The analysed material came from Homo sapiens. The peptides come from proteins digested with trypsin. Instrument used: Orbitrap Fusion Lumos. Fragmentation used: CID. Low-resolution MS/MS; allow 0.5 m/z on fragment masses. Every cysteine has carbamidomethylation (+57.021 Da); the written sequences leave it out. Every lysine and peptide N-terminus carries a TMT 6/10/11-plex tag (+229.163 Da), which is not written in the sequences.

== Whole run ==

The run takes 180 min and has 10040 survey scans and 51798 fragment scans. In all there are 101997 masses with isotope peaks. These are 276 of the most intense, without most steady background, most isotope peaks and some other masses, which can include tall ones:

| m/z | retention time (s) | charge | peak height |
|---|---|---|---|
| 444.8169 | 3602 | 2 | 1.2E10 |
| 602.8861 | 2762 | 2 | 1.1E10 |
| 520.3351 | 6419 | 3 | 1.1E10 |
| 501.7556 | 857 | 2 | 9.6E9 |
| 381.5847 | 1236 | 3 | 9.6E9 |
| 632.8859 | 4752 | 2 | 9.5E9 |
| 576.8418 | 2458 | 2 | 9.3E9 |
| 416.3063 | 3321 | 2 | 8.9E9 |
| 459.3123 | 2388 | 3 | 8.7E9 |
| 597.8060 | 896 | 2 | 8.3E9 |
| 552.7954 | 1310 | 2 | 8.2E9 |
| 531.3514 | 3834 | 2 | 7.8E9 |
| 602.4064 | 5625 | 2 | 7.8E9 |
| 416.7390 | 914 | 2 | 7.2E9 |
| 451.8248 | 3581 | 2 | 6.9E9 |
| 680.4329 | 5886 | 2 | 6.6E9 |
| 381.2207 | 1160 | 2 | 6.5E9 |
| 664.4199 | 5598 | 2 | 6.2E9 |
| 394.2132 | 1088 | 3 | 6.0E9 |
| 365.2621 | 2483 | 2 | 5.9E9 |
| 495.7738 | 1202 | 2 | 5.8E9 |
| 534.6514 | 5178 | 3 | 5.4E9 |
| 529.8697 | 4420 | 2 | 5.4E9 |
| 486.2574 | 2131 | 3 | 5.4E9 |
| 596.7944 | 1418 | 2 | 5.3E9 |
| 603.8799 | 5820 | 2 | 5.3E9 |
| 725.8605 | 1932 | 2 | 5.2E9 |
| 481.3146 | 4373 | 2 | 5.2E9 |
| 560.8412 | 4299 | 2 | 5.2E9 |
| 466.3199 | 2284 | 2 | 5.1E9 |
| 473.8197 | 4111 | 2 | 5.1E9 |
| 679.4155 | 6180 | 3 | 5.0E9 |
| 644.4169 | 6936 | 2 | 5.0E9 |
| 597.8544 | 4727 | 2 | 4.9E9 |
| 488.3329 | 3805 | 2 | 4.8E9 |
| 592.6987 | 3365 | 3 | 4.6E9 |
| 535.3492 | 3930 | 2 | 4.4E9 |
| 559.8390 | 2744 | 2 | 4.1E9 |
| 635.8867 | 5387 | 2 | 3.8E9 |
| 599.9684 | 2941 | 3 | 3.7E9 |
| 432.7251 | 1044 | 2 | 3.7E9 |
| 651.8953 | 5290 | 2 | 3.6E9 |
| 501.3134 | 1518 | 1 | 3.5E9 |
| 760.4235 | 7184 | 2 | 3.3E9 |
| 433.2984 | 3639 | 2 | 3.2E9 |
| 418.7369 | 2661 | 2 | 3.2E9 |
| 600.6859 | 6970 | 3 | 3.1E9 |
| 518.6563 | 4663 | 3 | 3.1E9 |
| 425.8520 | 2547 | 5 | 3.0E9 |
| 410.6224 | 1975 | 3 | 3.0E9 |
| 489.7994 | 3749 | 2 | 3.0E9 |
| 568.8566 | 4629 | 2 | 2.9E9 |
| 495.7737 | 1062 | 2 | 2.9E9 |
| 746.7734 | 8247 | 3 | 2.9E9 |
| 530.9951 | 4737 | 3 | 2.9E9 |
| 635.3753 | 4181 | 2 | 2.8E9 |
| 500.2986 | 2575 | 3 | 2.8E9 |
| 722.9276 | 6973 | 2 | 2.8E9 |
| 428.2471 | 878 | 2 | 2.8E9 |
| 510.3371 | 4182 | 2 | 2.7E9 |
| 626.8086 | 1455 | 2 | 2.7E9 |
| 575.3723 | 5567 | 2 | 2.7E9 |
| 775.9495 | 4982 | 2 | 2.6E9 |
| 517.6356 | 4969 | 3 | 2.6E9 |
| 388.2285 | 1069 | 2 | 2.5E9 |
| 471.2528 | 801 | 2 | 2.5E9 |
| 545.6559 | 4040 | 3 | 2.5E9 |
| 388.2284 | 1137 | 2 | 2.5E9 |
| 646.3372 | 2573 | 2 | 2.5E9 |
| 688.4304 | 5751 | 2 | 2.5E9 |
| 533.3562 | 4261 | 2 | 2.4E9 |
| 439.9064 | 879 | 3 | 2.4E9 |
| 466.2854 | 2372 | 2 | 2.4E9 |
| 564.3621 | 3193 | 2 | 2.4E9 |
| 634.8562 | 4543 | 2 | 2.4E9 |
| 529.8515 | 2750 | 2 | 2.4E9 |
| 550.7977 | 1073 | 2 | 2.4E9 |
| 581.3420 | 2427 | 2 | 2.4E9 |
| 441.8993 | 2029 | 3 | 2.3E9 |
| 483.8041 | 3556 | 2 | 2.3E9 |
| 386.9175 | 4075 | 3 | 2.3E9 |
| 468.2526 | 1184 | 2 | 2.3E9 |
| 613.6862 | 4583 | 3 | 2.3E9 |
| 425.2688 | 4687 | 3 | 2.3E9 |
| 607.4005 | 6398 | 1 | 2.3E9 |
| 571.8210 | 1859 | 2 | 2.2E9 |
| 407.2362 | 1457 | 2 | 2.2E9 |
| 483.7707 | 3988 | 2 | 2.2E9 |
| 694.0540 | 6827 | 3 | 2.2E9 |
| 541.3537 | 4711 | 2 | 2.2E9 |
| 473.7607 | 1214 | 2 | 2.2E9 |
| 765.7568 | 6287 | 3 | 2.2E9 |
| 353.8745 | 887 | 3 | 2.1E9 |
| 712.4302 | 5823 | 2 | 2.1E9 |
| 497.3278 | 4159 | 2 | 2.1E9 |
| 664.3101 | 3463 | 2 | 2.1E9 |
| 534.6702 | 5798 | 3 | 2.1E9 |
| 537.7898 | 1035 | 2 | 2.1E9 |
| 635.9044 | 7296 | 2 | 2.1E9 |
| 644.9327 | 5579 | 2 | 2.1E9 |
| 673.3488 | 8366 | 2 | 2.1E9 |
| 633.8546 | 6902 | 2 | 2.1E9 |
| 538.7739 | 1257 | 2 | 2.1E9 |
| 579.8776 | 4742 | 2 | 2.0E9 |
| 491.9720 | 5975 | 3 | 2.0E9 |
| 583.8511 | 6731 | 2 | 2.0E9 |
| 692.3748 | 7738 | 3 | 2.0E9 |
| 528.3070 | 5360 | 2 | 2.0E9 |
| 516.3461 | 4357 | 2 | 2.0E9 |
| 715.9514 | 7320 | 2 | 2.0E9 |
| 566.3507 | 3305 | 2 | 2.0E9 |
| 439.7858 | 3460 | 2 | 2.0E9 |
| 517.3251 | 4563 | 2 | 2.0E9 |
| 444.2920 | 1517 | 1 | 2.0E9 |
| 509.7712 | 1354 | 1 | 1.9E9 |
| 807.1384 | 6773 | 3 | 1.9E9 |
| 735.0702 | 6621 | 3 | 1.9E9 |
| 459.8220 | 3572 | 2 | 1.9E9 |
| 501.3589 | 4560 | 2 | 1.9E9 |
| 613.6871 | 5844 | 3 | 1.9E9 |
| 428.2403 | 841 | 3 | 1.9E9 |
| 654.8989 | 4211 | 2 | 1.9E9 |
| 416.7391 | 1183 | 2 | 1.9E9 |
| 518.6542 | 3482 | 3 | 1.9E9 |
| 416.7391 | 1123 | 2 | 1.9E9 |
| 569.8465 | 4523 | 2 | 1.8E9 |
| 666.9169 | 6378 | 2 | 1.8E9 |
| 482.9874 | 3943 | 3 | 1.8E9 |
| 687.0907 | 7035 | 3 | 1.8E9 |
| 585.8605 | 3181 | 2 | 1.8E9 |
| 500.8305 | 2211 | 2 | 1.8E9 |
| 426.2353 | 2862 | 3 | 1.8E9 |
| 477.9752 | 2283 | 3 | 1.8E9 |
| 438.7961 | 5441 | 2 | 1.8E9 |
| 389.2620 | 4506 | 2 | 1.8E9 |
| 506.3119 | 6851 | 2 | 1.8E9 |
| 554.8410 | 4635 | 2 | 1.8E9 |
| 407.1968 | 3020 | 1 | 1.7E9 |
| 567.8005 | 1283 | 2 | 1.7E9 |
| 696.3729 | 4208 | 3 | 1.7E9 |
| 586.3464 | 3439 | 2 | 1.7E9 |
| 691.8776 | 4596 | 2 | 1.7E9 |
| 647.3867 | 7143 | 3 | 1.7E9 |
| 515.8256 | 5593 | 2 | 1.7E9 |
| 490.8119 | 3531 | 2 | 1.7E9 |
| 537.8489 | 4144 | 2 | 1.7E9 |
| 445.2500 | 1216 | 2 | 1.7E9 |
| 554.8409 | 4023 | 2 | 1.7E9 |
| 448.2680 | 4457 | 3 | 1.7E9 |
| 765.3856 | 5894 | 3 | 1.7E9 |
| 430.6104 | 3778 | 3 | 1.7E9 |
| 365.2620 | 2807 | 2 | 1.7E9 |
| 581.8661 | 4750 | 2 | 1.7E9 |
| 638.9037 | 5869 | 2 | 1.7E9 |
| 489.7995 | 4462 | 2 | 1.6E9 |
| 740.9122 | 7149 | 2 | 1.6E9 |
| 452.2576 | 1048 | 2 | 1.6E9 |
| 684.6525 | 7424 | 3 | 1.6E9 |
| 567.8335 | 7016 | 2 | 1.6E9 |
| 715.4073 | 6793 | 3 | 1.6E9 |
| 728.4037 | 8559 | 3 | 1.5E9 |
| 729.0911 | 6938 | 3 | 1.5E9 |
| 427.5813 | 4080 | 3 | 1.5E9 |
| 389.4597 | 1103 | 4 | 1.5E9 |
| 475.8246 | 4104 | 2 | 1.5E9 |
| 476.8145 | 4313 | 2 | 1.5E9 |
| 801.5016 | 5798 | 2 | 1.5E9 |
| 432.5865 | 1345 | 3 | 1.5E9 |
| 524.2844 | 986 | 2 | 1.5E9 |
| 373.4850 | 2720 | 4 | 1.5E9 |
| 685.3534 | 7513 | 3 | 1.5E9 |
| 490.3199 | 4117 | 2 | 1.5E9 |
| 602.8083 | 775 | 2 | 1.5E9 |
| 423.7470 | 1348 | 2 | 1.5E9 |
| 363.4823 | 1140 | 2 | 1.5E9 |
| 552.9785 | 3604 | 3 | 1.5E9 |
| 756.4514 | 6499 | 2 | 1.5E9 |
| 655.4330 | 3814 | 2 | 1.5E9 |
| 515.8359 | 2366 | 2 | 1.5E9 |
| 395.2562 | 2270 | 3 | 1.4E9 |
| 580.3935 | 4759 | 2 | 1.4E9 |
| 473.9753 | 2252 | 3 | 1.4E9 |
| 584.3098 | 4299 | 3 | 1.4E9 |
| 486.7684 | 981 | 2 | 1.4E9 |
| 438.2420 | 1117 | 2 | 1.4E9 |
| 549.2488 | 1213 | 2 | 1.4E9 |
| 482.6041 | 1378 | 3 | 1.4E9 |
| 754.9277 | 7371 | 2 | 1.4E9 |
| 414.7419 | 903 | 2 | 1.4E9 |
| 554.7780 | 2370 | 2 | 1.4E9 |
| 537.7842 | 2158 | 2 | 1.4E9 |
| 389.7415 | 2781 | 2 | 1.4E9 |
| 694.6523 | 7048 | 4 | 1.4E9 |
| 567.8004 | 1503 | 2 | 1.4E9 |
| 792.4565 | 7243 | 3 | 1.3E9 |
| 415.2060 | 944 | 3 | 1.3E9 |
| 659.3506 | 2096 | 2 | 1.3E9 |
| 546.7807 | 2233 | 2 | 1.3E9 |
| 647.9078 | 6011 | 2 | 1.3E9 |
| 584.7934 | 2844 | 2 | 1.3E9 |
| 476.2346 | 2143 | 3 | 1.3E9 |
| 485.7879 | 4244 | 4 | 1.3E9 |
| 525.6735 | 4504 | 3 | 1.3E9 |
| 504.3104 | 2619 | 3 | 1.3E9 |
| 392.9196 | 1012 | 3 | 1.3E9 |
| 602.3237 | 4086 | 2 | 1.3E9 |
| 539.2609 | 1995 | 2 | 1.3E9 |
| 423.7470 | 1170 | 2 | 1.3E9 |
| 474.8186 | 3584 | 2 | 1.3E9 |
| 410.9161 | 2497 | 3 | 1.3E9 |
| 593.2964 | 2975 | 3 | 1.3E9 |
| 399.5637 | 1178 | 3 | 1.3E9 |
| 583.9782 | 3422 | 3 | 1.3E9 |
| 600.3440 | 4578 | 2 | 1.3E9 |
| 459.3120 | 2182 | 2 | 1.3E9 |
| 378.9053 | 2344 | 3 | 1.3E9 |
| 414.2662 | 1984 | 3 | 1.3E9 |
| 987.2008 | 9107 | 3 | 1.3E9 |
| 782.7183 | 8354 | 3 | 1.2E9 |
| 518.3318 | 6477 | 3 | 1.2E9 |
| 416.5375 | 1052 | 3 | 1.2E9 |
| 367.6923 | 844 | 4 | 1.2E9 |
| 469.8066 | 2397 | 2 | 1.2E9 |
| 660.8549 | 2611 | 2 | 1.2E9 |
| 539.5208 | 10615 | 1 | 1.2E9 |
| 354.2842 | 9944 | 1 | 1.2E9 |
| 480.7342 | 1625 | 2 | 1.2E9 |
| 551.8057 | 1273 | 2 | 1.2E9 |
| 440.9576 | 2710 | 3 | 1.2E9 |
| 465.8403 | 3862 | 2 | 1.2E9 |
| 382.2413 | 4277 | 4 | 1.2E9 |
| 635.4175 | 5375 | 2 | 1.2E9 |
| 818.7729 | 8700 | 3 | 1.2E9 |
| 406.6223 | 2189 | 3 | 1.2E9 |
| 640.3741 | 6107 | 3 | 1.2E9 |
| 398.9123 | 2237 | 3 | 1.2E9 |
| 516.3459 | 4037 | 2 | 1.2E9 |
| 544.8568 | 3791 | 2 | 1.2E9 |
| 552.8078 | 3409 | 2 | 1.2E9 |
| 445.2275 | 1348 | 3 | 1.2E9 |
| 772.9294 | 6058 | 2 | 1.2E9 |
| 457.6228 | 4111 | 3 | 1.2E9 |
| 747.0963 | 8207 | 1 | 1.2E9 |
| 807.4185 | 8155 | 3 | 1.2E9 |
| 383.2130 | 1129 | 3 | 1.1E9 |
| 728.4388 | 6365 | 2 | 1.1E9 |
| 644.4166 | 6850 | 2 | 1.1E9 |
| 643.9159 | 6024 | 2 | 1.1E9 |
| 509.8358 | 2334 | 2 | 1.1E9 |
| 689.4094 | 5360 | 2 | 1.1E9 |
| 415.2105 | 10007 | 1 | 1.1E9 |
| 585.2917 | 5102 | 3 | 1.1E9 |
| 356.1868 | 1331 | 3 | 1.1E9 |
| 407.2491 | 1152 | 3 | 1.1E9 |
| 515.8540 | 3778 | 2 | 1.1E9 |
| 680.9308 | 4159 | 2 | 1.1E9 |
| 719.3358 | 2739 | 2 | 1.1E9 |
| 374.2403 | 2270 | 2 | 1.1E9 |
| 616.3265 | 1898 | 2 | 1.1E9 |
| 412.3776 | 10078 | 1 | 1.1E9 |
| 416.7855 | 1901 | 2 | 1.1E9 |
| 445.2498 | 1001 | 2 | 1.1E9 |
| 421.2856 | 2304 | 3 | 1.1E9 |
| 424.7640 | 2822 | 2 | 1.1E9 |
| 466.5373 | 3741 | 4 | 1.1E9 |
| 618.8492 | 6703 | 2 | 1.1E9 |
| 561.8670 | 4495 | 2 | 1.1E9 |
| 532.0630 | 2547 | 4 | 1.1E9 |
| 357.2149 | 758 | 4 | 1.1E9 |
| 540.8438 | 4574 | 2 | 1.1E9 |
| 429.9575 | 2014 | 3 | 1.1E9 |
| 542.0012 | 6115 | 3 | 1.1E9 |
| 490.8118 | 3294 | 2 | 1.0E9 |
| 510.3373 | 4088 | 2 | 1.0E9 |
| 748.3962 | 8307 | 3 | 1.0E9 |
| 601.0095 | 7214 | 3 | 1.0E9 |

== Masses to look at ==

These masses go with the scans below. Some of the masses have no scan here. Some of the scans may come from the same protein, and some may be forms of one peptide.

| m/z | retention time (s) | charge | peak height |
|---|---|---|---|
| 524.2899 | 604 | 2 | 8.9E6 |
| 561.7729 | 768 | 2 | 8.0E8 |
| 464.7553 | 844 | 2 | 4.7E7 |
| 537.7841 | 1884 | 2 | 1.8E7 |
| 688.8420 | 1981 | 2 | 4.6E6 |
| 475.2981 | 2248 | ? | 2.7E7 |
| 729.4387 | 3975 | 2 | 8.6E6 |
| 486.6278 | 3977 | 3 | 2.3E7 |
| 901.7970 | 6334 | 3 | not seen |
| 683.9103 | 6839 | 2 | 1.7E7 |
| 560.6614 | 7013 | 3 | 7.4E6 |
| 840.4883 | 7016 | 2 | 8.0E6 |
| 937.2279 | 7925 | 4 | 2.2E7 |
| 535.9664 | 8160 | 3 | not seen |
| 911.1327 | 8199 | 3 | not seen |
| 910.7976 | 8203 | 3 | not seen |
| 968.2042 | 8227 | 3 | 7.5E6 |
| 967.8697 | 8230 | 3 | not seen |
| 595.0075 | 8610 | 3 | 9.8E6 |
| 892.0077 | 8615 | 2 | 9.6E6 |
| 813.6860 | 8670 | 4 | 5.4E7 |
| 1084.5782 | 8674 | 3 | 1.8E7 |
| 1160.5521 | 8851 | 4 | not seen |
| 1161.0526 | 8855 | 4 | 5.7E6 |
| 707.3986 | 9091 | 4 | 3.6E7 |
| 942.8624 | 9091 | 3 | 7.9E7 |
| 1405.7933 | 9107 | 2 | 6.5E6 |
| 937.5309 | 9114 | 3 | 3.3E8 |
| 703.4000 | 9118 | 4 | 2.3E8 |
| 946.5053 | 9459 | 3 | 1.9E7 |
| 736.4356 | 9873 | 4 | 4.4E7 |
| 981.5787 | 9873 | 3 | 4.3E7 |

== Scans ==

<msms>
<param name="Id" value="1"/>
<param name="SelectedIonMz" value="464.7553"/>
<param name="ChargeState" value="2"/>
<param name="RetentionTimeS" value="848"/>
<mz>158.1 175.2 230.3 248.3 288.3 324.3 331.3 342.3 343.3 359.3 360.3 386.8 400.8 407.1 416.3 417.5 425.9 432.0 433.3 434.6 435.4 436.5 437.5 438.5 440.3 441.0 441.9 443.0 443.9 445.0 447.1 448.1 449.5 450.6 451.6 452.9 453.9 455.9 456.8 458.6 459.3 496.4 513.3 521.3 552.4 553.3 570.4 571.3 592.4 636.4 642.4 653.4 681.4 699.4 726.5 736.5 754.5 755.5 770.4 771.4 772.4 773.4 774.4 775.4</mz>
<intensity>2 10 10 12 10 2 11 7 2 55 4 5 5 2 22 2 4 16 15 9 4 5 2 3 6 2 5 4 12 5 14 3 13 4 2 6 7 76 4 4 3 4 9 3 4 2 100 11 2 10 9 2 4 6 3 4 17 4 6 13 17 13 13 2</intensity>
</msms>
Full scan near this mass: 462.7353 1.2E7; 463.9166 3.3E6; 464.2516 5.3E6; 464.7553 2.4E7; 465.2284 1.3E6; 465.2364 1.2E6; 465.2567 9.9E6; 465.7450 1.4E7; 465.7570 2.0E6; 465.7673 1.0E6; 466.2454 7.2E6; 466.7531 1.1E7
Assigned peaks:
158.1 y1-17
175.2 y1
342.3 y3-17
359.3 y3
360.3 y3 isotope
416.3 y4
417.5 y4 isotope
455.9 precursor-18^2+
513.3 b3
552.4 b4-18
570.4 b4
571.3 b4 isotope
726.5 a6
736.5 b6-18
754.5 b6
755.5 b6 isotope
Candidate: DPAGPSR
Match confidence: 40%
Other possibilities: Q(deam)GPGPSR [15%]; other [45%]
The evidence is split between these peptides.

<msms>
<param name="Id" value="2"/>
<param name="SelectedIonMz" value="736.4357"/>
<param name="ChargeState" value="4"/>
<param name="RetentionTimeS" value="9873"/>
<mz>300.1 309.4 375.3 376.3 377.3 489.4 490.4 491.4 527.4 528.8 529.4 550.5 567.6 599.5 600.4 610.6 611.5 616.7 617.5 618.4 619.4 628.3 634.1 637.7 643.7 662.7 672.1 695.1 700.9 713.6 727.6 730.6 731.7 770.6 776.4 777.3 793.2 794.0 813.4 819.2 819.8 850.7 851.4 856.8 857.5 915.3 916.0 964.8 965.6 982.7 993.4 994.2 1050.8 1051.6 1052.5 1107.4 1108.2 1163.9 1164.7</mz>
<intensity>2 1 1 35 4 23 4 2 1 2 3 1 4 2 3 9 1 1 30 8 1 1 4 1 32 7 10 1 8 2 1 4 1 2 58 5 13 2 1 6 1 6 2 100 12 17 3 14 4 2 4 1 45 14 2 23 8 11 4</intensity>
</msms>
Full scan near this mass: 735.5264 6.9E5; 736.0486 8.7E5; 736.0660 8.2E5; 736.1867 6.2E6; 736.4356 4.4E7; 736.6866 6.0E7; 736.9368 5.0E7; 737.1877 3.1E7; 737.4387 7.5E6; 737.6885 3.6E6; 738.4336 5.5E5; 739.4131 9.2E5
Assigned peaks:
376.3 y1
377.3 y1 isotope
489.4 y2
490.4 y2 isotope
600.4 y3-17
617.5 y3
618.4 y3 isotope
672.1 b8^2+
730.6 y4
731.7 y4 isotope
793.2 b10^2+
850.7 b11^2+
915.3 b12^2+
964.8 b13^2+
993.4 b14^2+
1050.8 b15^2+
1107.4 b16^2+
1163.9 b17^2+
Candidate: EILDTALKEIDEVGDLLQLK
Match confidence: 99%
From: Serine palmitoyltransferase 2 (SPTLC2, O15270)

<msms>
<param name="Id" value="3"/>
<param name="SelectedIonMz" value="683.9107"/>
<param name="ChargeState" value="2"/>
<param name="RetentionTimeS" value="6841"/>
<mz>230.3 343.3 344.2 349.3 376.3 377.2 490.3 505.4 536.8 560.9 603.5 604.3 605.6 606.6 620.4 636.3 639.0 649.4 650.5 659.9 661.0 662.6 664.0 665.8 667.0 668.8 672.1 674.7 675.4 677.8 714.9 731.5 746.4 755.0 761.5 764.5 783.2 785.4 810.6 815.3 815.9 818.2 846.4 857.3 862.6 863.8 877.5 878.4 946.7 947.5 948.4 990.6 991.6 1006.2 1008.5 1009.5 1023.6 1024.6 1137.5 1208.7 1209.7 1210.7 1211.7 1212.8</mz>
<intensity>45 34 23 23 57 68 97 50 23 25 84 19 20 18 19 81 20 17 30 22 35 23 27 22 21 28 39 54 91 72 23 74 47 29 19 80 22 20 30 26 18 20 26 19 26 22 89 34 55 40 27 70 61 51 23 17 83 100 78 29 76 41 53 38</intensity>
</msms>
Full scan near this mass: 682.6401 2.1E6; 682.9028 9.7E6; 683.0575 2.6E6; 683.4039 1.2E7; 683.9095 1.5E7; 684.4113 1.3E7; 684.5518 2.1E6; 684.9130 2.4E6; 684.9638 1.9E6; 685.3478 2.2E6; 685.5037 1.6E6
Assigned peaks:
349.3 a1
376.3 y1
377.2 b1
490.3 b2
505.4 y2
603.5 b3
604.3 b3 isotope
636.3 y3
674.7 precursor-18^2+
731.5 b4
764.5 y4
862.6 b5
877.5 y5
878.4 y5 isotope
990.6 y6
Candidate: FIIQMEK
Match confidence: 99%
From: Kinesin-like protein KIF16B (KIF16B, Q96L93)

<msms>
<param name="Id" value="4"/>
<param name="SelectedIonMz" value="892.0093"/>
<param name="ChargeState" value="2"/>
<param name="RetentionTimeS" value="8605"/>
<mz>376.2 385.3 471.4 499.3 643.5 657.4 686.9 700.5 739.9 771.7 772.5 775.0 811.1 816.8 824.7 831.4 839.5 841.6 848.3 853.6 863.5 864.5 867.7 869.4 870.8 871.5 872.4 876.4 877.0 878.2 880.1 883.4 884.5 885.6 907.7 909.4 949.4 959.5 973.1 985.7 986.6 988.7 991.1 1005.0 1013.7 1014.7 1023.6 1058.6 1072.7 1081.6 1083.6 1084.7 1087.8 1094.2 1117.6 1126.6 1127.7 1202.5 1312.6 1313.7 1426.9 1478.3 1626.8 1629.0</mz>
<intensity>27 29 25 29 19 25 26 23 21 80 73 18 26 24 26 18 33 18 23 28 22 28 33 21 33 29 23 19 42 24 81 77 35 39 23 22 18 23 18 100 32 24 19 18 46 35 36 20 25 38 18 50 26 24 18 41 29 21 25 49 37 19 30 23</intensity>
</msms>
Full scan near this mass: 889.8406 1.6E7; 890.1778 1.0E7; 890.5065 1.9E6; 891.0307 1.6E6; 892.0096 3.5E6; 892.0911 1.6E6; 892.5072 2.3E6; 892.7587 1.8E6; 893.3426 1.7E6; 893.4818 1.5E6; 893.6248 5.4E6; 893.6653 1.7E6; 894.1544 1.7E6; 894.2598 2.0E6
Assigned peaks:
385.3 y3-18
471.4 b2
657.4 b3
700.5 y6
771.7 y7
871.5 a5
883.4 precursor-18^2+
1013.7 y9
1014.7 y9 isotope
1083.6 b7
1126.6 y10
1127.7 y10 isotope
1312.6 y11
Candidate: QLWIELAPLSMPR
Match confidence: 98%
From: Gigaxonin (GAN, Q9H2C0)

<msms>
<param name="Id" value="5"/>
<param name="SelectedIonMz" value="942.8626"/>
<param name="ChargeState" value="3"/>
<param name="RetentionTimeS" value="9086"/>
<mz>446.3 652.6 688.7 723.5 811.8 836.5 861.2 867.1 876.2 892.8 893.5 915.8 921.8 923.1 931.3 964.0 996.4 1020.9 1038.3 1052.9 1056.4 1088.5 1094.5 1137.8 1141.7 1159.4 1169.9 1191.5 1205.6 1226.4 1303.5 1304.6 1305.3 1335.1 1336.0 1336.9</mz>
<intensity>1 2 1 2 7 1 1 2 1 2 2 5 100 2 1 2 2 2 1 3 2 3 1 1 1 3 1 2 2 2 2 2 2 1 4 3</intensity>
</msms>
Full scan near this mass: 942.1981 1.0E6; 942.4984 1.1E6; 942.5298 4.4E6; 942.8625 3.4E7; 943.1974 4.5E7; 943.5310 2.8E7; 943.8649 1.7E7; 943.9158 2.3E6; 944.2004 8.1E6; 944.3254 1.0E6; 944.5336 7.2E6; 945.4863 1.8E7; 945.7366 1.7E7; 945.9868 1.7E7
Assigned peaks:
811.8 y10^2+
1052.9 b14^2+
1088.5 b15^2+
1191.5 y16^2+
Candidate: TDLEM(ox)QIEGLKEELAYLK
Match confidence: 99%
From: Keratin, type I cytoskeletal 19 (KRT19, P08727) (or a close relative)

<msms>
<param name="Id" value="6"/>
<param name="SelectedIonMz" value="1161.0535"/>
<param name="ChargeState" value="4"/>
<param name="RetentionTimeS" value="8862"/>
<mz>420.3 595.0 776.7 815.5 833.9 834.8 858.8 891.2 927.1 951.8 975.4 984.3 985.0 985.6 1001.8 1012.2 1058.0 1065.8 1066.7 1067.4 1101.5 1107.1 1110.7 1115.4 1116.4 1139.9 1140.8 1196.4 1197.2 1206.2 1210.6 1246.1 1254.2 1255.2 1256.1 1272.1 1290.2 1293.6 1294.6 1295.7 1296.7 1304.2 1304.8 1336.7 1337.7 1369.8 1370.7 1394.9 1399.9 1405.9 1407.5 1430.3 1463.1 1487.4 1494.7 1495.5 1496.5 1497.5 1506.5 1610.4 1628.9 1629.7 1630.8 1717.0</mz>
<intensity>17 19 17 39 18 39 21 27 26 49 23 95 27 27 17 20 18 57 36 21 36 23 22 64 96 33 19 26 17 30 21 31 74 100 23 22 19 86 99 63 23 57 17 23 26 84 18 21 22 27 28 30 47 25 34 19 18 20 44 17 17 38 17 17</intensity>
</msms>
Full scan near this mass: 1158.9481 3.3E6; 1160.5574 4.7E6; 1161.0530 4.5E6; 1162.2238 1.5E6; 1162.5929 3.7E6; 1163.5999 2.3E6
Assigned peaks:
420.3 y4
595.0 b6^2+
776.7 b9^2+
815.5 b3
833.9 b10^2+
927.1 b12^2+
985.0 b13^2+
1012.2 y9
1196.4 y11
1255.2 y22^2+
1293.6 y12
1304.2 b18^2+
1336.7 y23^2+
1369.8 b19^2+
1407.5 b32^3+
1463.1 b20^2+
1487.4 y26^2+
1497.5 b21-18^2+
1506.5 b21^2+
1628.9 y15
Candidate: NNKPLYSFEDN(deam)ADYVYDVMWSPTHPALFACVDGMGR as its M+2 isotope
Match confidence: 80%
Other possibilities: NN(deam)KPLYSFEDNADYVYDVMWSPTHPALFACVDGMGR as its M+2 isotope [5%]; other [15%]
From: Isoform 2B of Cytoplasmic dynein 1 intermediate chain 2 (DYNC1I2, Q13409-2) (or a close relative)

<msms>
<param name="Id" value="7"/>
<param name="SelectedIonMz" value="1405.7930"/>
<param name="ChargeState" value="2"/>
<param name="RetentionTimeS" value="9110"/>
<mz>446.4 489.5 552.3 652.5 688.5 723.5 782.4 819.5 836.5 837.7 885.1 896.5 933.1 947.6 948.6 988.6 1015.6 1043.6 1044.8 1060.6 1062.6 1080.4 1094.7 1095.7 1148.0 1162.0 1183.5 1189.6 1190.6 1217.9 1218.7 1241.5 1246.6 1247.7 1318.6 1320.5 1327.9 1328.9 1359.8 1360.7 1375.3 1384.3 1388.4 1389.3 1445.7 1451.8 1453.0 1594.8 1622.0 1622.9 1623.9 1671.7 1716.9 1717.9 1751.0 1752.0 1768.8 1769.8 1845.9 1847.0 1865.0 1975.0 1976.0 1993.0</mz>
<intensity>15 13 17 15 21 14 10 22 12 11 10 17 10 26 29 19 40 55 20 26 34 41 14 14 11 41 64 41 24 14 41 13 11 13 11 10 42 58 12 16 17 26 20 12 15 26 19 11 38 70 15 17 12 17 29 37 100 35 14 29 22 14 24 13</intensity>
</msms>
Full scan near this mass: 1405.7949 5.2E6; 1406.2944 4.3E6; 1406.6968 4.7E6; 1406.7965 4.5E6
Assigned peaks:
446.4 b2
489.5 y2
652.5 y3
688.5 b4
723.5 y4
819.5 b5 or y5-17
836.5 y5
947.6 b6 or y6-18
948.6 y6-17
1043.6 b7-17
1060.6 b7
1062.6 y14^2+
1080.4 b15^2+
1094.7 y7
1183.5 y16^2+
1189.6 b8
1190.6 b8 isotope
1246.6 b9
1359.8 b10
1451.8 y8
1453.0 y8 isotope
1622.0 y10
1716.9 b11
1751.0 y11
1752.0 y11 isotope
1845.9 b12
1975.0 b13
Candidate: TDLEMQIEGLKEELAYLK
Match confidence: 99%
From: Keratin, type I cytoskeletal 19 (KRT19, P08727) (or a close relative)

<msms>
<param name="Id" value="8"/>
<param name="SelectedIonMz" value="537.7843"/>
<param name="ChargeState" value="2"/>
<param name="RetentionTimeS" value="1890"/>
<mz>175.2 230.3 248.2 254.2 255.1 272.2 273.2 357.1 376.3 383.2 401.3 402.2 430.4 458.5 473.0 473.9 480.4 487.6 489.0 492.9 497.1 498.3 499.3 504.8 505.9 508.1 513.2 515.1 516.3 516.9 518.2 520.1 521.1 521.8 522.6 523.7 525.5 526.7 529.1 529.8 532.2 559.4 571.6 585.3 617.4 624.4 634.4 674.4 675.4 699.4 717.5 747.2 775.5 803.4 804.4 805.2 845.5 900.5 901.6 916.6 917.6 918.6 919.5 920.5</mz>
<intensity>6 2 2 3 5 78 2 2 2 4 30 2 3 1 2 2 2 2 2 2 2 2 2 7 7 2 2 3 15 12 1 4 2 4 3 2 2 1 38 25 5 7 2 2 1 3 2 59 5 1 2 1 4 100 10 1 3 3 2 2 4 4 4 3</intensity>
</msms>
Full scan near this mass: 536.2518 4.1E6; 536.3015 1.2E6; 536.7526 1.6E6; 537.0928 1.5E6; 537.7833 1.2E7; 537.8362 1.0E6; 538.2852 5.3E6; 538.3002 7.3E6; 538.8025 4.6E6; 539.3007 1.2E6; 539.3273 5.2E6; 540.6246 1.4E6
Assigned peaks:
175.2 y1
254.2 y2-18
255.1 y2-17
272.2 y2
383.2 y3-18
401.3 y3
402.2 y3 isotope
430.4 b2
498.3 y4-18
516.3 y4
529.1 precursor-18^2+
559.4 b3
674.4 b4
675.4 b4 isotope
775.5 a5
803.4 b5
804.4 b5 isotope
900.5 b6
901.6 b6 isotope
Candidate: SLEDEPR
Match confidence: 98%
From: Adhesion G-protein coupled receptor G6 (ADGRG6, Q86SQ4)

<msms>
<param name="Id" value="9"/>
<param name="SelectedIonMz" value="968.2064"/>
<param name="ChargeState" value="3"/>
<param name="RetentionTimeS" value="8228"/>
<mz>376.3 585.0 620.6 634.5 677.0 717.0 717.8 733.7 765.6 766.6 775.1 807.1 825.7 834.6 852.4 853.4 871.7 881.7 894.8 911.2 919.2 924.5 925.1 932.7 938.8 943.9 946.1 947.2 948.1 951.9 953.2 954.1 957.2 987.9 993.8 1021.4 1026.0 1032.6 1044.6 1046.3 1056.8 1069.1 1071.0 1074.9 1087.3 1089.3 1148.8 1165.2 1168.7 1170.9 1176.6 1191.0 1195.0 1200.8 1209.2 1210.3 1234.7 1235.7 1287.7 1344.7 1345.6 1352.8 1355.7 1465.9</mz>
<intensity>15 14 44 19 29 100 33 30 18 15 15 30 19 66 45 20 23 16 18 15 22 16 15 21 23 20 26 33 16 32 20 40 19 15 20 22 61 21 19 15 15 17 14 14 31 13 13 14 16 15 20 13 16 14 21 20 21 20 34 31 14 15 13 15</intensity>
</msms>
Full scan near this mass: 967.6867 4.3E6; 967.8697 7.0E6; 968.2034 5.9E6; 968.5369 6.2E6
Assigned peaks:
376.3 y1
620.6 b10^2+
634.5 y3
677.0 b11^2+
733.7 b12^2+
765.6 y4
825.7 b14-18^2+
834.6 b14^2+
852.4 y5
853.4 y5 isotope
924.5 y15^2+ or b16-18^2+
987.9 y16^2+
1026.0 b18^2+
1069.1 b19^2+
1168.7 b9
1234.7 y9
1235.7 y9 isotope
1352.8 b11
1465.9 b12
Candidate: TLLAQGNQIALLDSPTALSMEEK as its M+1 isotope
Match confidence: 99%
From: Kinesin-like protein KIF16B (KIF16B, Q96L93)

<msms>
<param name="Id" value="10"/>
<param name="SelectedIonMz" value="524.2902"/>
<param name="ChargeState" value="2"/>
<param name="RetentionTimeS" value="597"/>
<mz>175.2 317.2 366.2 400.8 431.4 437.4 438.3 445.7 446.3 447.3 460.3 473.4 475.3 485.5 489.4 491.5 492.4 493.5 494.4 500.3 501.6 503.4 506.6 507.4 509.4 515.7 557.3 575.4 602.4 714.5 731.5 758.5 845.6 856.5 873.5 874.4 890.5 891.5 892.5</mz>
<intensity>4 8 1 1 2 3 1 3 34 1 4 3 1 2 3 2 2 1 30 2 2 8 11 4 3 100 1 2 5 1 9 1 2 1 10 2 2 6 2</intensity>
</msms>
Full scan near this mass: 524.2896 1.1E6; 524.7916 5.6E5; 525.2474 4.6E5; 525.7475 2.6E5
Assigned peaks:
175.2 y1
317.2 b1
437.4 b6^2+
446.3 y3
447.3 y3 isotope
515.7 precursor-18^2+
602.4 b4
731.5 y6
758.5 b5
873.5 b6
874.4 b6 isotope
Candidate: STPSRDR
Match confidence: 30%
Other possibilities: SREEAAR [25%]; other [45%]
The evidence is split between these peptides.

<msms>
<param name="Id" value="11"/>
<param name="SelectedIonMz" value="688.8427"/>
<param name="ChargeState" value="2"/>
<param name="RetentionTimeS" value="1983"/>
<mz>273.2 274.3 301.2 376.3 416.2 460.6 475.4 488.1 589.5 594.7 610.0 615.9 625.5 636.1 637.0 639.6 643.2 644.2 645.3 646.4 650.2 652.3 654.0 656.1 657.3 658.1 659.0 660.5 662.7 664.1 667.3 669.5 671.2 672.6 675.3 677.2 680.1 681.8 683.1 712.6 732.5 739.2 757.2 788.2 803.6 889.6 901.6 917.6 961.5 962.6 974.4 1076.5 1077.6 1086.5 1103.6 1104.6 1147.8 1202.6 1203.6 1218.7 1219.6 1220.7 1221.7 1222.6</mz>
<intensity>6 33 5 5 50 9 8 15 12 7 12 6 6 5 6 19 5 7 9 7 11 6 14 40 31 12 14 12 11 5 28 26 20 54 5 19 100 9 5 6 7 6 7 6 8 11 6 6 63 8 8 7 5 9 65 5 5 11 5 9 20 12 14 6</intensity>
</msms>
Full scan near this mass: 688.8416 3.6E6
Assigned peaks:
273.2 a1
274.3 y2
301.2 b1
416.2 b2
645.3 y6
680.1 precursor-18^2+
732.5 b5
803.6 b6
917.6 b7
961.5 y9
962.6 y9 isotope
974.4 b8
1076.5 y10
1077.6 y10 isotope
1086.5 b9-17
1103.6 b9
1104.6 b9 isotope
1202.6 b10
1203.6 b10 isotope
Candidate: AN(deam)GCVANGEVR
Match confidence: 99%
From: Serine palmitoyltransferase 2 (SPTLC2, O15270)

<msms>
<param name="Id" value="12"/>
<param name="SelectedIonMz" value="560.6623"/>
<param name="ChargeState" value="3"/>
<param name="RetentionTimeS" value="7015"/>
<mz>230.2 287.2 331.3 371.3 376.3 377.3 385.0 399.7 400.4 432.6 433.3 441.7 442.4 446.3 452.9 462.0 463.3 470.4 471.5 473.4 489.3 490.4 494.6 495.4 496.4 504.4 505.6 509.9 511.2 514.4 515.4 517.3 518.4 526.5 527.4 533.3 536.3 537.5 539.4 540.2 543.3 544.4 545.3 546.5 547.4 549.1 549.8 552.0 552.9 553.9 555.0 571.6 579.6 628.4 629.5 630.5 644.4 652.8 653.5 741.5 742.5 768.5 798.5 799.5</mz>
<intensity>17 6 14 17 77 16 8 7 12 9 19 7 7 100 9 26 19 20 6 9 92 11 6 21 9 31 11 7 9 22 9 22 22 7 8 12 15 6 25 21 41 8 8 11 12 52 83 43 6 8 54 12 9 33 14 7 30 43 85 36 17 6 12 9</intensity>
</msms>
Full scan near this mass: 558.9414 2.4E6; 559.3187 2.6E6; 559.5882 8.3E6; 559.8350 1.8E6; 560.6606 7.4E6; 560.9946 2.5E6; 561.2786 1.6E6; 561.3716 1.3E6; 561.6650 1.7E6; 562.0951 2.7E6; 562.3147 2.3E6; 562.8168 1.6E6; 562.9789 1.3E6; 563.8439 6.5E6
Assigned peaks:
371.3 b5^2+
376.3 y1
377.3 y1 isotope
385.0 y4^2+
441.7 y5^2+
470.4 y6^2+
514.4 b8^2+
539.4 y2
555.0 precursor-18^3+
571.6 b9^2+
628.4 b4
629.5 b4 isotope
652.8 b10^2+
653.5 y3
741.5 b5
742.5 b5 isotope
768.5 y4
798.5 b6
Candidate: LTALLGNDNYK
Match confidence: 99%
From: Kinesin-associated protein 3 (KIFAP3, Q92845)

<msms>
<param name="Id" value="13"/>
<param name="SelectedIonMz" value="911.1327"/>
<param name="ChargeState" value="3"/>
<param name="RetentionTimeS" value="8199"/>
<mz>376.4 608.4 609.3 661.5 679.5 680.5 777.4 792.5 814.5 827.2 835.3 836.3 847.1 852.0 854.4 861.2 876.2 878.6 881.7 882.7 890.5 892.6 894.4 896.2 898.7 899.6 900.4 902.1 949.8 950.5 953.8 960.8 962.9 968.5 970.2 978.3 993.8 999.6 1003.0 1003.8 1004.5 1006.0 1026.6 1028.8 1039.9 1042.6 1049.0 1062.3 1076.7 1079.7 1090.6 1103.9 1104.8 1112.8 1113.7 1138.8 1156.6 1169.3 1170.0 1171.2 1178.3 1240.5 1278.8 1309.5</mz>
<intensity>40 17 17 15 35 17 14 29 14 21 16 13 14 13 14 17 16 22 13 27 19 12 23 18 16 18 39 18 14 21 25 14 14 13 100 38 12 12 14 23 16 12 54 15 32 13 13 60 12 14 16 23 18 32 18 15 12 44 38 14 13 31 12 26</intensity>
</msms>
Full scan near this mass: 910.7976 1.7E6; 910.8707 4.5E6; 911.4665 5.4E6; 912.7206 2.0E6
Assigned peaks:
376.4 y1
608.4 y3
661.5 y4-18
679.5 y4
680.5 y4 isotope
777.4 b12^2+
792.5 y5
814.5 b6
970.2 b16^2+
1026.6 b17^2+
1062.3 b18^2+
1090.6 y8
1112.8 b19^2+
1169.3 b20-18^2+
1178.3 b20^2+
1309.5 b10
Candidate: GESPLTDCYGPFSGQLIATMK as its M+1 isotope
Match confidence: 90%
From: Elongation factor-like GTPase 1 (EFL1, Q7Z2Z2)

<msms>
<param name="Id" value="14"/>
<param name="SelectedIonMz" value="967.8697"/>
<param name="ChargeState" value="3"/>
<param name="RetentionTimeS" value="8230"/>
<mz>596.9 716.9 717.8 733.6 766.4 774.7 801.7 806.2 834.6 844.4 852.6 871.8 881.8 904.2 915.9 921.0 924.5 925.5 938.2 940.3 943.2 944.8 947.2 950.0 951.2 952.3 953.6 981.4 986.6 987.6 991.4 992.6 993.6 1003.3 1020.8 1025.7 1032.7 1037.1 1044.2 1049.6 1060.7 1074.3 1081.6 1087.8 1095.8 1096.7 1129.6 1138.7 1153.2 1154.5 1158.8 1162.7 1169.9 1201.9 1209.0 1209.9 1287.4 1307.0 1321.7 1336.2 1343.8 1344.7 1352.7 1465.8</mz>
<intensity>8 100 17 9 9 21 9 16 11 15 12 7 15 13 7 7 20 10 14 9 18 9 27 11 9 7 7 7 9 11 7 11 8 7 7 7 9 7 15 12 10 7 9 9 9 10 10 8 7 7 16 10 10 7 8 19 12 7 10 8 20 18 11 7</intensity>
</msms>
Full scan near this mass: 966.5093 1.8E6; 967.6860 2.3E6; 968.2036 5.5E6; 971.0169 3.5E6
Assigned peaks:
733.6 b12^2+
834.6 b14^2+
852.6 y5
924.5 y15^2+ or b16-18^2+
1025.7 b18^2+
1321.7 y10
1352.7 b11
1465.8 b12
Candidate: TLLAQGNQIALLDSPTALSMEEK
Match confidence: 90%
From: Kinesin-like protein KIF16B (KIF16B, Q96L93)

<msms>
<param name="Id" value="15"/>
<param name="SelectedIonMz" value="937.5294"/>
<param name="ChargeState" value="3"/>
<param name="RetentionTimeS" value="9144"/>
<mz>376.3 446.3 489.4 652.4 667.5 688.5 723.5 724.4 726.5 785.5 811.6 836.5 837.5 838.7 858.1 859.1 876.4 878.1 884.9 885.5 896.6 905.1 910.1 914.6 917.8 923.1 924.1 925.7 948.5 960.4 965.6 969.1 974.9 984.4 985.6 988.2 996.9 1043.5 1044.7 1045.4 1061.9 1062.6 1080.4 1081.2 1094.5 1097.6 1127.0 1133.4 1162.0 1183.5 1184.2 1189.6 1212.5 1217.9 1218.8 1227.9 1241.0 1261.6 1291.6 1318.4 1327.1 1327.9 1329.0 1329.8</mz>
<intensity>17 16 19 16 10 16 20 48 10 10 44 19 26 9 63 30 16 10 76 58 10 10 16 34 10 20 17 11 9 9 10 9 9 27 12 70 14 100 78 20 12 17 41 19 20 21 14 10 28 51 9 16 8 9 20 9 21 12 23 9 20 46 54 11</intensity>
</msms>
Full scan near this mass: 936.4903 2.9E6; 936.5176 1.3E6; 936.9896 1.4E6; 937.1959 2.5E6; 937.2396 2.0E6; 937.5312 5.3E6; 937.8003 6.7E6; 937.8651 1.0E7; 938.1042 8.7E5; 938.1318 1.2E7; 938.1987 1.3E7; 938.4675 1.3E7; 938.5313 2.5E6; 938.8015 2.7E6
The same neutral mass as scan 7, in a different charge state. Recurring here: that scan's b8, b15^2+, y2, y3, y4, y5, y7 and y16^2+.
Assigned peaks:
376.3 y1
446.3 b2
489.4 y2
652.4 y3
688.5 b4
723.5 y4
726.5 y8^2+
811.6 y10^2+
836.5 y5
876.4 y11^2+
914.6 b12-18^2+
948.5 y6-17
965.6 y6
988.2 b13^2+
996.9 y13^2+
1043.5 b7-17
1080.4 b15^2+
1094.5 y7
1127.0 y15^2+
1162.0 b16^2+
1183.5 y16^2+
1189.6 b8
1241.0 y17^2+
Candidate: TDLEMQIEGLKEELAYLK
Match confidence: 99%
From: Keratin, type I cytoskeletal 19 (KRT19, P08727) (or a close relative)

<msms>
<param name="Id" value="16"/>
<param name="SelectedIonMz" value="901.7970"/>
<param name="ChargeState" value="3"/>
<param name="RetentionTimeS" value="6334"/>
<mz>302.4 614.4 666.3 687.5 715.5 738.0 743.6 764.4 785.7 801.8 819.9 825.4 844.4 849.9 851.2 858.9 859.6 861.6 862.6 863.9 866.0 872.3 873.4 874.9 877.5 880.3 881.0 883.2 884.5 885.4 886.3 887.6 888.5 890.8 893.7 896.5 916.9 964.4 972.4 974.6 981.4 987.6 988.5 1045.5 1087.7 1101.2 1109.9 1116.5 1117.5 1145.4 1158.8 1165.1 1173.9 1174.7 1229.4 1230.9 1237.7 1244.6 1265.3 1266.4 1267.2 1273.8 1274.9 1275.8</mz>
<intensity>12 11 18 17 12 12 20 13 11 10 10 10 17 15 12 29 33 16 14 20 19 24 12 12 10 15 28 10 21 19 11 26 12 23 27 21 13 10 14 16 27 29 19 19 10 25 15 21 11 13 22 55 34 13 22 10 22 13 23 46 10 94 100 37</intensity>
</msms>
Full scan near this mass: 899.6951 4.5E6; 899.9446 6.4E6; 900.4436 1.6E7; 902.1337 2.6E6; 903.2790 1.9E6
Assigned peaks:
302.4 y3^2+
614.4 b3
666.3 y10^2+
687.5 b9^2+
715.5 y4-17 or a4
738.0 b10^2+
743.6 b4
858.9 y13^2+
861.6 y5
872.3 b5
873.4 b5 isotope
916.9 y14^2+
974.6 y6
981.4 y15^2+
987.6 b6
988.5 b6 isotope
1045.5 y16^2+
1087.7 y7
1109.9 y17^2+
1116.5 b7
1117.5 b7 isotope
1158.8 y8
1173.9 y18^2+
1244.6 b8
Candidate: QQQEEDEQETAALLEEARK
Match confidence: 99%
From: Splicing factor YJU2 (YJU2, Q9BW85)

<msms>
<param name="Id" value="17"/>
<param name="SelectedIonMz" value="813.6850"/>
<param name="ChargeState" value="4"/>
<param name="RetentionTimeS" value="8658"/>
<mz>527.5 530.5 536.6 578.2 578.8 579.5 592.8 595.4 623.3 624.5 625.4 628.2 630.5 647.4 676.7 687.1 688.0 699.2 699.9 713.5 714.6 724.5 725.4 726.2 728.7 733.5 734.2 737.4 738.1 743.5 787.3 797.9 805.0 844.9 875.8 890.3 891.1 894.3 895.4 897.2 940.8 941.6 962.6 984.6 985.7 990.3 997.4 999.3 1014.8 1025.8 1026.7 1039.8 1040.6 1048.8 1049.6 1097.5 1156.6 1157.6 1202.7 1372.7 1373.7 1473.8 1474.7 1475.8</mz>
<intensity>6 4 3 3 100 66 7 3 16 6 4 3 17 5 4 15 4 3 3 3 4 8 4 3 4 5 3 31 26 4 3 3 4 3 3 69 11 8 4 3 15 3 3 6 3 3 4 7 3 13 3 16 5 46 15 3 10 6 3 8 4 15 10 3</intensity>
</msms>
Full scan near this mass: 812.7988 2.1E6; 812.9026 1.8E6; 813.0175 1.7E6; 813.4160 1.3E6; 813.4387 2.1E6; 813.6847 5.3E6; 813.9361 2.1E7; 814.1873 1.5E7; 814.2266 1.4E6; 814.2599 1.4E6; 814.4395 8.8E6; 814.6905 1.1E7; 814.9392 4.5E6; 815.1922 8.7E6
Assigned peaks:
578.8 y9^2+
647.4 y4
687.1 b11^2+
737.4 b12^2+
743.5 b5
890.3 y15^2+
894.3 b15^2+
940.8 y16^2+
962.6 y7
984.6 b7
985.7 b7 isotope
1025.8 y18^2+
1039.8 b18-18^2+
1048.8 b18^2+
1156.6 y9
1157.6 y9 isotope
1202.7 b9
1372.7 b11
1373.7 b11 isotope
1473.8 b12
1474.7 b12 isotope
Candidate: EAEALLQSMGLTPESPIVPPPMSPSSK
Match confidence: 99%
From: Isoform 2B of Cytoplasmic dynein 1 intermediate chain 2 (DYNC1I2, Q13409-2)

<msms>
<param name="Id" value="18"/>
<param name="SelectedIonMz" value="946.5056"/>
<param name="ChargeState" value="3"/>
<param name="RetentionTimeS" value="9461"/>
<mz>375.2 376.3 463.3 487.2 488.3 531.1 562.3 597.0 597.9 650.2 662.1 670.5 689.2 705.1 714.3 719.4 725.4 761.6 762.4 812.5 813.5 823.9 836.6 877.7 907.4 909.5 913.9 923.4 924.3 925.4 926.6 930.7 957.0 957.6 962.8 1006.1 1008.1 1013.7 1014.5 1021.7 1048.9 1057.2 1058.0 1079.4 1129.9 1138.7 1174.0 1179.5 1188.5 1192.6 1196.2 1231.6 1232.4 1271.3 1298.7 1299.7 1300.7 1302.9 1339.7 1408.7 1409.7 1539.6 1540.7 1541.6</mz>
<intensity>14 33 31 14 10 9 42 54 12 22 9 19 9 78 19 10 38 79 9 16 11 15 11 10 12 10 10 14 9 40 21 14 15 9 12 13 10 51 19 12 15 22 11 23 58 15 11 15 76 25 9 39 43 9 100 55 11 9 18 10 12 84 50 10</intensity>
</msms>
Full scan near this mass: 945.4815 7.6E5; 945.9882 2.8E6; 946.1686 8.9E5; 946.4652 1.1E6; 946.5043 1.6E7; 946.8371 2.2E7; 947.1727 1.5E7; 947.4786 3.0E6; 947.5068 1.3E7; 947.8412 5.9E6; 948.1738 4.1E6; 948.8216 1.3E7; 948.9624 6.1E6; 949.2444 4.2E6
Assigned peaks:
376.3 y1
463.3 y2
487.2 b2
562.3 y3
670.5 b10^2+
714.3 b11^2+
725.4 y4
761.6 b12-18^2+
812.5 y5
823.9 y12^2+
925.4 y6
957.0 b15^2+
1013.7 b16^2+
1057.2 b17^2+
1079.4 b8
1138.7 b18^2+ or y18-18^2+
1188.5 b19^2+
1192.6 b9
1231.6 b20^2+
1298.7 y9
1299.7 y9 isotope
1339.7 b10
1408.7 b11-18
1539.6 b12
1540.7 b12 isotope
Candidate: QEGETSSMIFSIPYIISYVSK
Match confidence: 99%
From: Oxaloacetate tautomerase FAHD1, mitochondrial (FAHD1, Q6P587)

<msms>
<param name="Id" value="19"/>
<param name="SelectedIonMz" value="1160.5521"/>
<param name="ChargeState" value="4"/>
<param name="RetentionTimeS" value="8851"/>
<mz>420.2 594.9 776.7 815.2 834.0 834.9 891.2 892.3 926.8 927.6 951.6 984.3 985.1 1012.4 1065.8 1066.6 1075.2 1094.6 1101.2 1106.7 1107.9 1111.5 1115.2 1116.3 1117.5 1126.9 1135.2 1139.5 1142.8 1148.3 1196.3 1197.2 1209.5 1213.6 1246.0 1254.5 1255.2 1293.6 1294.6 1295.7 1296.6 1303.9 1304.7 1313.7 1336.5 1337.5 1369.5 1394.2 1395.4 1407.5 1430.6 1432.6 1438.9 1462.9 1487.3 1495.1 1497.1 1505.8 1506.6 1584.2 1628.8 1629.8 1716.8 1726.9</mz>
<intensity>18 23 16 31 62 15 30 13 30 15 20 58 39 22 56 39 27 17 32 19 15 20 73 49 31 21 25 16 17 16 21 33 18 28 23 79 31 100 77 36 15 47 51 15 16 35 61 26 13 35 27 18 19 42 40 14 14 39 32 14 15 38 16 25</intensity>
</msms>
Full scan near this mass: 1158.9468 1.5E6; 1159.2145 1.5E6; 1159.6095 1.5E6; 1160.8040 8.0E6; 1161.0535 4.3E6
Assigned peaks:
420.2 y4
594.9 b6^2+
776.7 b9^2+
834.0 b10^2+
891.2 b11^2+
926.8 b12^2+
951.6 y17^2+
984.3 b13^2+
1012.4 y9
1115.2 b15^2+ or y20-18^2+
1148.3 b25^3+
1255.2 y22^2+
1293.6 y12
1294.6 y12 isotope
1303.9 b18^2+
1336.5 y23^2+
1369.5 b19^2+
1394.2 y24^2+
1430.6 y13
1432.6 y35^3+
1505.8 b21^2+
1628.8 y15
1716.8 y30-18^2+
Candidate: NNKPLYSFEDNADYVYDVMWSPTHPALFACVDGMGR as its M+1 isotope
Match confidence: 70%
Other possibilities: NNKPLYSFEDN(deam)ADYVYDVMWSPTHPALFACVDGMGR [20%]; NN(deam)KPLYSFEDNADYVYDVMWSPTHPALFACVDGMGR [5%]
Deamidation and a 13C precursor both add about 1 Da.
From: Isoform 2B of Cytoplasmic dynein 1 intermediate chain 2 (DYNC1I2, Q13409-2) (or a close relative)

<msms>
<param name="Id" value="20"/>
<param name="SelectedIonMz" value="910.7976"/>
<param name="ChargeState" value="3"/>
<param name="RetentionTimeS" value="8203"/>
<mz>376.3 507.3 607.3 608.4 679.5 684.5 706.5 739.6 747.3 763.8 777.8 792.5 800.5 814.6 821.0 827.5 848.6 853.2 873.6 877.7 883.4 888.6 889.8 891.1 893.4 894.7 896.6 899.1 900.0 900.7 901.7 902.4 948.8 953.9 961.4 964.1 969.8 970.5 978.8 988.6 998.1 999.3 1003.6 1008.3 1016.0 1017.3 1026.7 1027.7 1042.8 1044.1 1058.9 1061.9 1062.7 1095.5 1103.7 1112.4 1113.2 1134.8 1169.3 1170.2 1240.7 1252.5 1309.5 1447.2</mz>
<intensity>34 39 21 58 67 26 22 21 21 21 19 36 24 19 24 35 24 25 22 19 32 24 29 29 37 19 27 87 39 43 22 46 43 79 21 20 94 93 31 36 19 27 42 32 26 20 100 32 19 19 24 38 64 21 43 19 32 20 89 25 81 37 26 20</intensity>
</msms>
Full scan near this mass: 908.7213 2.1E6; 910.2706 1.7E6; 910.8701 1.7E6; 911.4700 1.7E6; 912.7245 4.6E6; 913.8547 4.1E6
Assigned peaks:
376.3 y1
507.3 y2
608.4 y3
679.5 y4
777.8 b12^2+
792.5 y5
814.6 b6
821.0 b13^2+
888.6 y6-17
969.8 b16^2+
1026.7 b17^2+
1061.9 b18^2+
1103.7 b19-18^2+
1112.4 b19^2+
1169.3 b20-18^2+
1252.5 b9
1309.5 b10
Candidate: GESPLTDCYGPFSGQLIATMK
Match confidence: 99%
From: Elongation factor-like GTPase 1 (EFL1, Q7Z2Z2)

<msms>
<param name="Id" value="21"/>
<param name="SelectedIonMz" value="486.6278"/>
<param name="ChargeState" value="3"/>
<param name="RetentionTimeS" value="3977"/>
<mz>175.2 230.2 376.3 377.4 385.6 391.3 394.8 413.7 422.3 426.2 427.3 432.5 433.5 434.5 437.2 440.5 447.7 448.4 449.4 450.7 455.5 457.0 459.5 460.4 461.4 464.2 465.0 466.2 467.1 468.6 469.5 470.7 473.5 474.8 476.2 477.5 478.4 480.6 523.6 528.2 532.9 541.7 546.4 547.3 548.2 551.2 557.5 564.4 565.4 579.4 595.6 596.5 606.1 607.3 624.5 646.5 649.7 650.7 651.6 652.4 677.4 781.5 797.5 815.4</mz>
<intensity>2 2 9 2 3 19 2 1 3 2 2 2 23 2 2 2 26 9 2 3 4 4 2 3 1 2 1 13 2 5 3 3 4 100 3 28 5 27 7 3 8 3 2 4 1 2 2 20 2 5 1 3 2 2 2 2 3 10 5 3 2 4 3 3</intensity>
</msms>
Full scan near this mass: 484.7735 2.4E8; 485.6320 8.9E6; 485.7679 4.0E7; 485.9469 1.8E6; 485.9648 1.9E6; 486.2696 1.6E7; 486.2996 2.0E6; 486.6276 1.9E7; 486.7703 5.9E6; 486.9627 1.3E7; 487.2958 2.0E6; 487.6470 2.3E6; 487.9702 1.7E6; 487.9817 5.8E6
Assigned peaks:
376.3 y1
377.4 y1 isotope
391.3 b5^2+
447.7 b6^2+
460.4 y2-17
466.2 b2
467.1 b2 isotope
477.5 y2
478.4 y2 isotope
480.6 precursor-18^3+
532.9 b8-18^2+
547.3 y3-17
548.2 y3-17 isotope
564.4 y3
565.4 y3 isotope
579.4 b3
781.5 b5
Candidate: HVLSDLSTK
Match confidence: 99%
From: Ufm1-specific protease 2 (UFSP2, Q9NUQ7)

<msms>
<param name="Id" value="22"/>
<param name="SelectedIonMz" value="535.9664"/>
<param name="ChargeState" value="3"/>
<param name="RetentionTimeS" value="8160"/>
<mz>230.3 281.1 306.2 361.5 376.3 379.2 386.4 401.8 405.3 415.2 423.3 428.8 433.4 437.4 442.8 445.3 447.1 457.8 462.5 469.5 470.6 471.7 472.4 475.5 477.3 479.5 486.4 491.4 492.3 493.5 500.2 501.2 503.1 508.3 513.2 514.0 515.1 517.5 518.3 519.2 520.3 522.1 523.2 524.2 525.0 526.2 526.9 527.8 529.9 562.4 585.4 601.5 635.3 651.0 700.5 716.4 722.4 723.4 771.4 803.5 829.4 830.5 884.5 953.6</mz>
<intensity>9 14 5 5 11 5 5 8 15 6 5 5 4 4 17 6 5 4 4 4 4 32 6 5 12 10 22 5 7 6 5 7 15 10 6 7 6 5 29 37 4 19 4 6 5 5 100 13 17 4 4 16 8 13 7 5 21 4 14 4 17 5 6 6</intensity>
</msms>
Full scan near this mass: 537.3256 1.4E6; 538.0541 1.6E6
Assigned peaks:
306.2 y2
405.3 y3
442.8 b6^2+
472.4 b2
477.3 b7-18^2+
486.4 b7^2+
518.3 y4-18
519.2 y4-17
520.3 y4-17 isotope
526.9 b8-18^2+
529.9 precursor-18^3+
585.4 b3
601.5 b9^2+
635.3 y5
651.0 b10^2+
716.4 b11^2+
722.4 y6
723.4 y6 isotope
771.4 b5
884.5 b6
Candidate: IELEGISVMVMR
Match confidence: 99%
From: Gigaxonin (GAN, Q9H2C0)

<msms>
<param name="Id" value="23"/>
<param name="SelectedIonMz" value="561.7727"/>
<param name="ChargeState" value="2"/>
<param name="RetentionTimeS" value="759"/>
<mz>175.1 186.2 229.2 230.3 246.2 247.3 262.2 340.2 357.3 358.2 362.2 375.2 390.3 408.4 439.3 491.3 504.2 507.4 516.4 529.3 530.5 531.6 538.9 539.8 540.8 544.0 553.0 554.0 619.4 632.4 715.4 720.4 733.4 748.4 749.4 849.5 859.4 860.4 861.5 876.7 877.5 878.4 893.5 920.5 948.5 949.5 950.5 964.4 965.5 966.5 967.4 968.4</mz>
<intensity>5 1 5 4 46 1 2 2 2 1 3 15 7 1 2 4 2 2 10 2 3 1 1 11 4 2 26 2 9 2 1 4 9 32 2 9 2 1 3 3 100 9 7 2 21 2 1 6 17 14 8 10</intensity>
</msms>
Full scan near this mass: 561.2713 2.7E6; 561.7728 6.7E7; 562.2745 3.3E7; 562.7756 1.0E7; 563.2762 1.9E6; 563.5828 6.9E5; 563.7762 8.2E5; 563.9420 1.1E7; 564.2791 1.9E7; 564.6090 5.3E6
Assigned peaks:
175.1 y1
229.2 y2-17
246.2 y2
362.2 a1
375.2 y3
390.3 b1
491.3 b2
553.0 precursor-18^2+
619.4 b3
720.4 a4
733.4 y6
748.4 b4
749.4 b4 isotope
849.5 a5
859.4 b5-18
877.5 b5
878.4 b5 isotope
948.5 b6
949.5 b6 isotope
Candidate: CTQEEAR
Match confidence: 99%
From: Inorganic pyrophosphatase 2, mitochondrial (PPA2, Q9H2U2)

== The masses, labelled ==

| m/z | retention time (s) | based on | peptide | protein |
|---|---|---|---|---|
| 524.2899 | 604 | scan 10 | STPSRDR (only a guess) | - |
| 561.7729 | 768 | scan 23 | CTQEEAR | PPA2 |
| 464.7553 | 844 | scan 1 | DPAGPSR (only a guess) | - |
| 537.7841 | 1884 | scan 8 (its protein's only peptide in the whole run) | SLEDEPR | ADGRG6 (rests on one peptide) |
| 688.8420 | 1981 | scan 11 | AN(deam)GCVANGEVR | SPTLC2 |
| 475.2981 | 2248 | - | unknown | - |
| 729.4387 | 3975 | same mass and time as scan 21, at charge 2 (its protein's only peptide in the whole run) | HVLSDLSTK | UFSP2 (rests on one peptide) |
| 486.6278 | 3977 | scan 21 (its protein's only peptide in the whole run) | HVLSDLSTK | UFSP2 (rests on one peptide) |
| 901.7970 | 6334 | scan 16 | QQQEEDEQETAALLEEARK | YJU2 |
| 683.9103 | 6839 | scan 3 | FIIQMEK | KIF16B |
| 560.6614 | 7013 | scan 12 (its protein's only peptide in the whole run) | LTALLGNDNYK | KIFAP3 (rests on one peptide) |
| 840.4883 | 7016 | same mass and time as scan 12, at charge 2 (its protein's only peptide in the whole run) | LTALLGNDNYK | KIFAP3 (rests on one peptide) |
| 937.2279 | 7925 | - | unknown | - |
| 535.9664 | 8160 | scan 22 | IELEGISVMVMR | GAN |
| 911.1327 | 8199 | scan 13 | GESPLTDCYGPFSGQLIATMK as its M+1 isotope | EFL1 |
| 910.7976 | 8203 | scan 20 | GESPLTDCYGPFSGQLIATMK | EFL1 |
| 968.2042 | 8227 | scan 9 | TLLAQGNQIALLDSPTALSMEEK as its M+1 isotope | KIF16B |
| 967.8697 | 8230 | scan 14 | TLLAQGNQIALLDSPTALSMEEK | KIF16B |
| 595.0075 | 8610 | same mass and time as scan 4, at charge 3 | QLWIELAPLSMPR | GAN |
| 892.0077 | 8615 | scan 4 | QLWIELAPLSMPR | GAN |
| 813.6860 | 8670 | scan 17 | EAEALLQSMGLTPESPIVPPPMSPSSK | DYNC1I2 |
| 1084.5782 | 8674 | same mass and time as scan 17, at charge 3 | EAEALLQSMGLTPESPIVPPPMSPSSK | DYNC1I2 |
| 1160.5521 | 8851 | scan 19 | NNKPLYSFEDNADYVYDVMWSPTHPALFACVDGMGR as its M+1 isotope (uncertain) | DYNC1I2 (or a close relative) |
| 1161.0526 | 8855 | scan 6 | NNKPLYSFEDN(deam)ADYVYDVMWSPTHPALFACVDGMGR as its M+2 isotope (uncertain) | DYNC1I2 (or a close relative) |
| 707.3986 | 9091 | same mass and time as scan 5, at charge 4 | TDLEM(ox)QIEGLKEELAYLK | KRT19 (or a close relative) |
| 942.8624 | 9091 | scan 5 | TDLEM(ox)QIEGLKEELAYLK | KRT19 (or a close relative) |
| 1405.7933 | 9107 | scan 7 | TDLEMQIEGLKEELAYLK | KRT19 (or a close relative) |
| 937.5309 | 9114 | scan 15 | TDLEMQIEGLKEELAYLK | KRT19 (or a close relative) |
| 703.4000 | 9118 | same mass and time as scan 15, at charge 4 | TDLEMQIEGLKEELAYLK | KRT19 (or a close relative) |
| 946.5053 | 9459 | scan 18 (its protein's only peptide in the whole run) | QEGETSSMIFSIPYIISYVSK | FAHD1 (rests on one peptide) |
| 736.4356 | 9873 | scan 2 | EILDTALKEIDEVGDLLQLK | SPTLC2 |
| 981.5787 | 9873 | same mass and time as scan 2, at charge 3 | EILDTALKEIDEVGDLLQLK | SPTLC2 |

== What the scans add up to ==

- Scans 2 and 11: 2 peptides of Serine palmitoyltransferase 2 (SPTLC2, O15270). These scans cover residues 16-26 and 519-538 of its 562 residues.
- Scans 3, 9 and 14: 2 peptides of Kinesin-like protein KIF16B (KIF16B, Q96L93). These scans cover residues 24-30 and 385-407 of its 1317 residues.
- Scans 4 and 22: 2 peptides of Gigaxonin (GAN, Q9H2C0). These scans cover residues 73-84 and 304-316 of its 597 residues.
- Scans 6, 17 and 19: 2 peptides of Isoform 2B of Cytoplasmic dynein 1 intermediate chain 2 (DYNC1I2, Q13409-2). These scans cover residues 59-85 and 507-542 of its 632 residues. 1 of the peptides could also come from a close relative.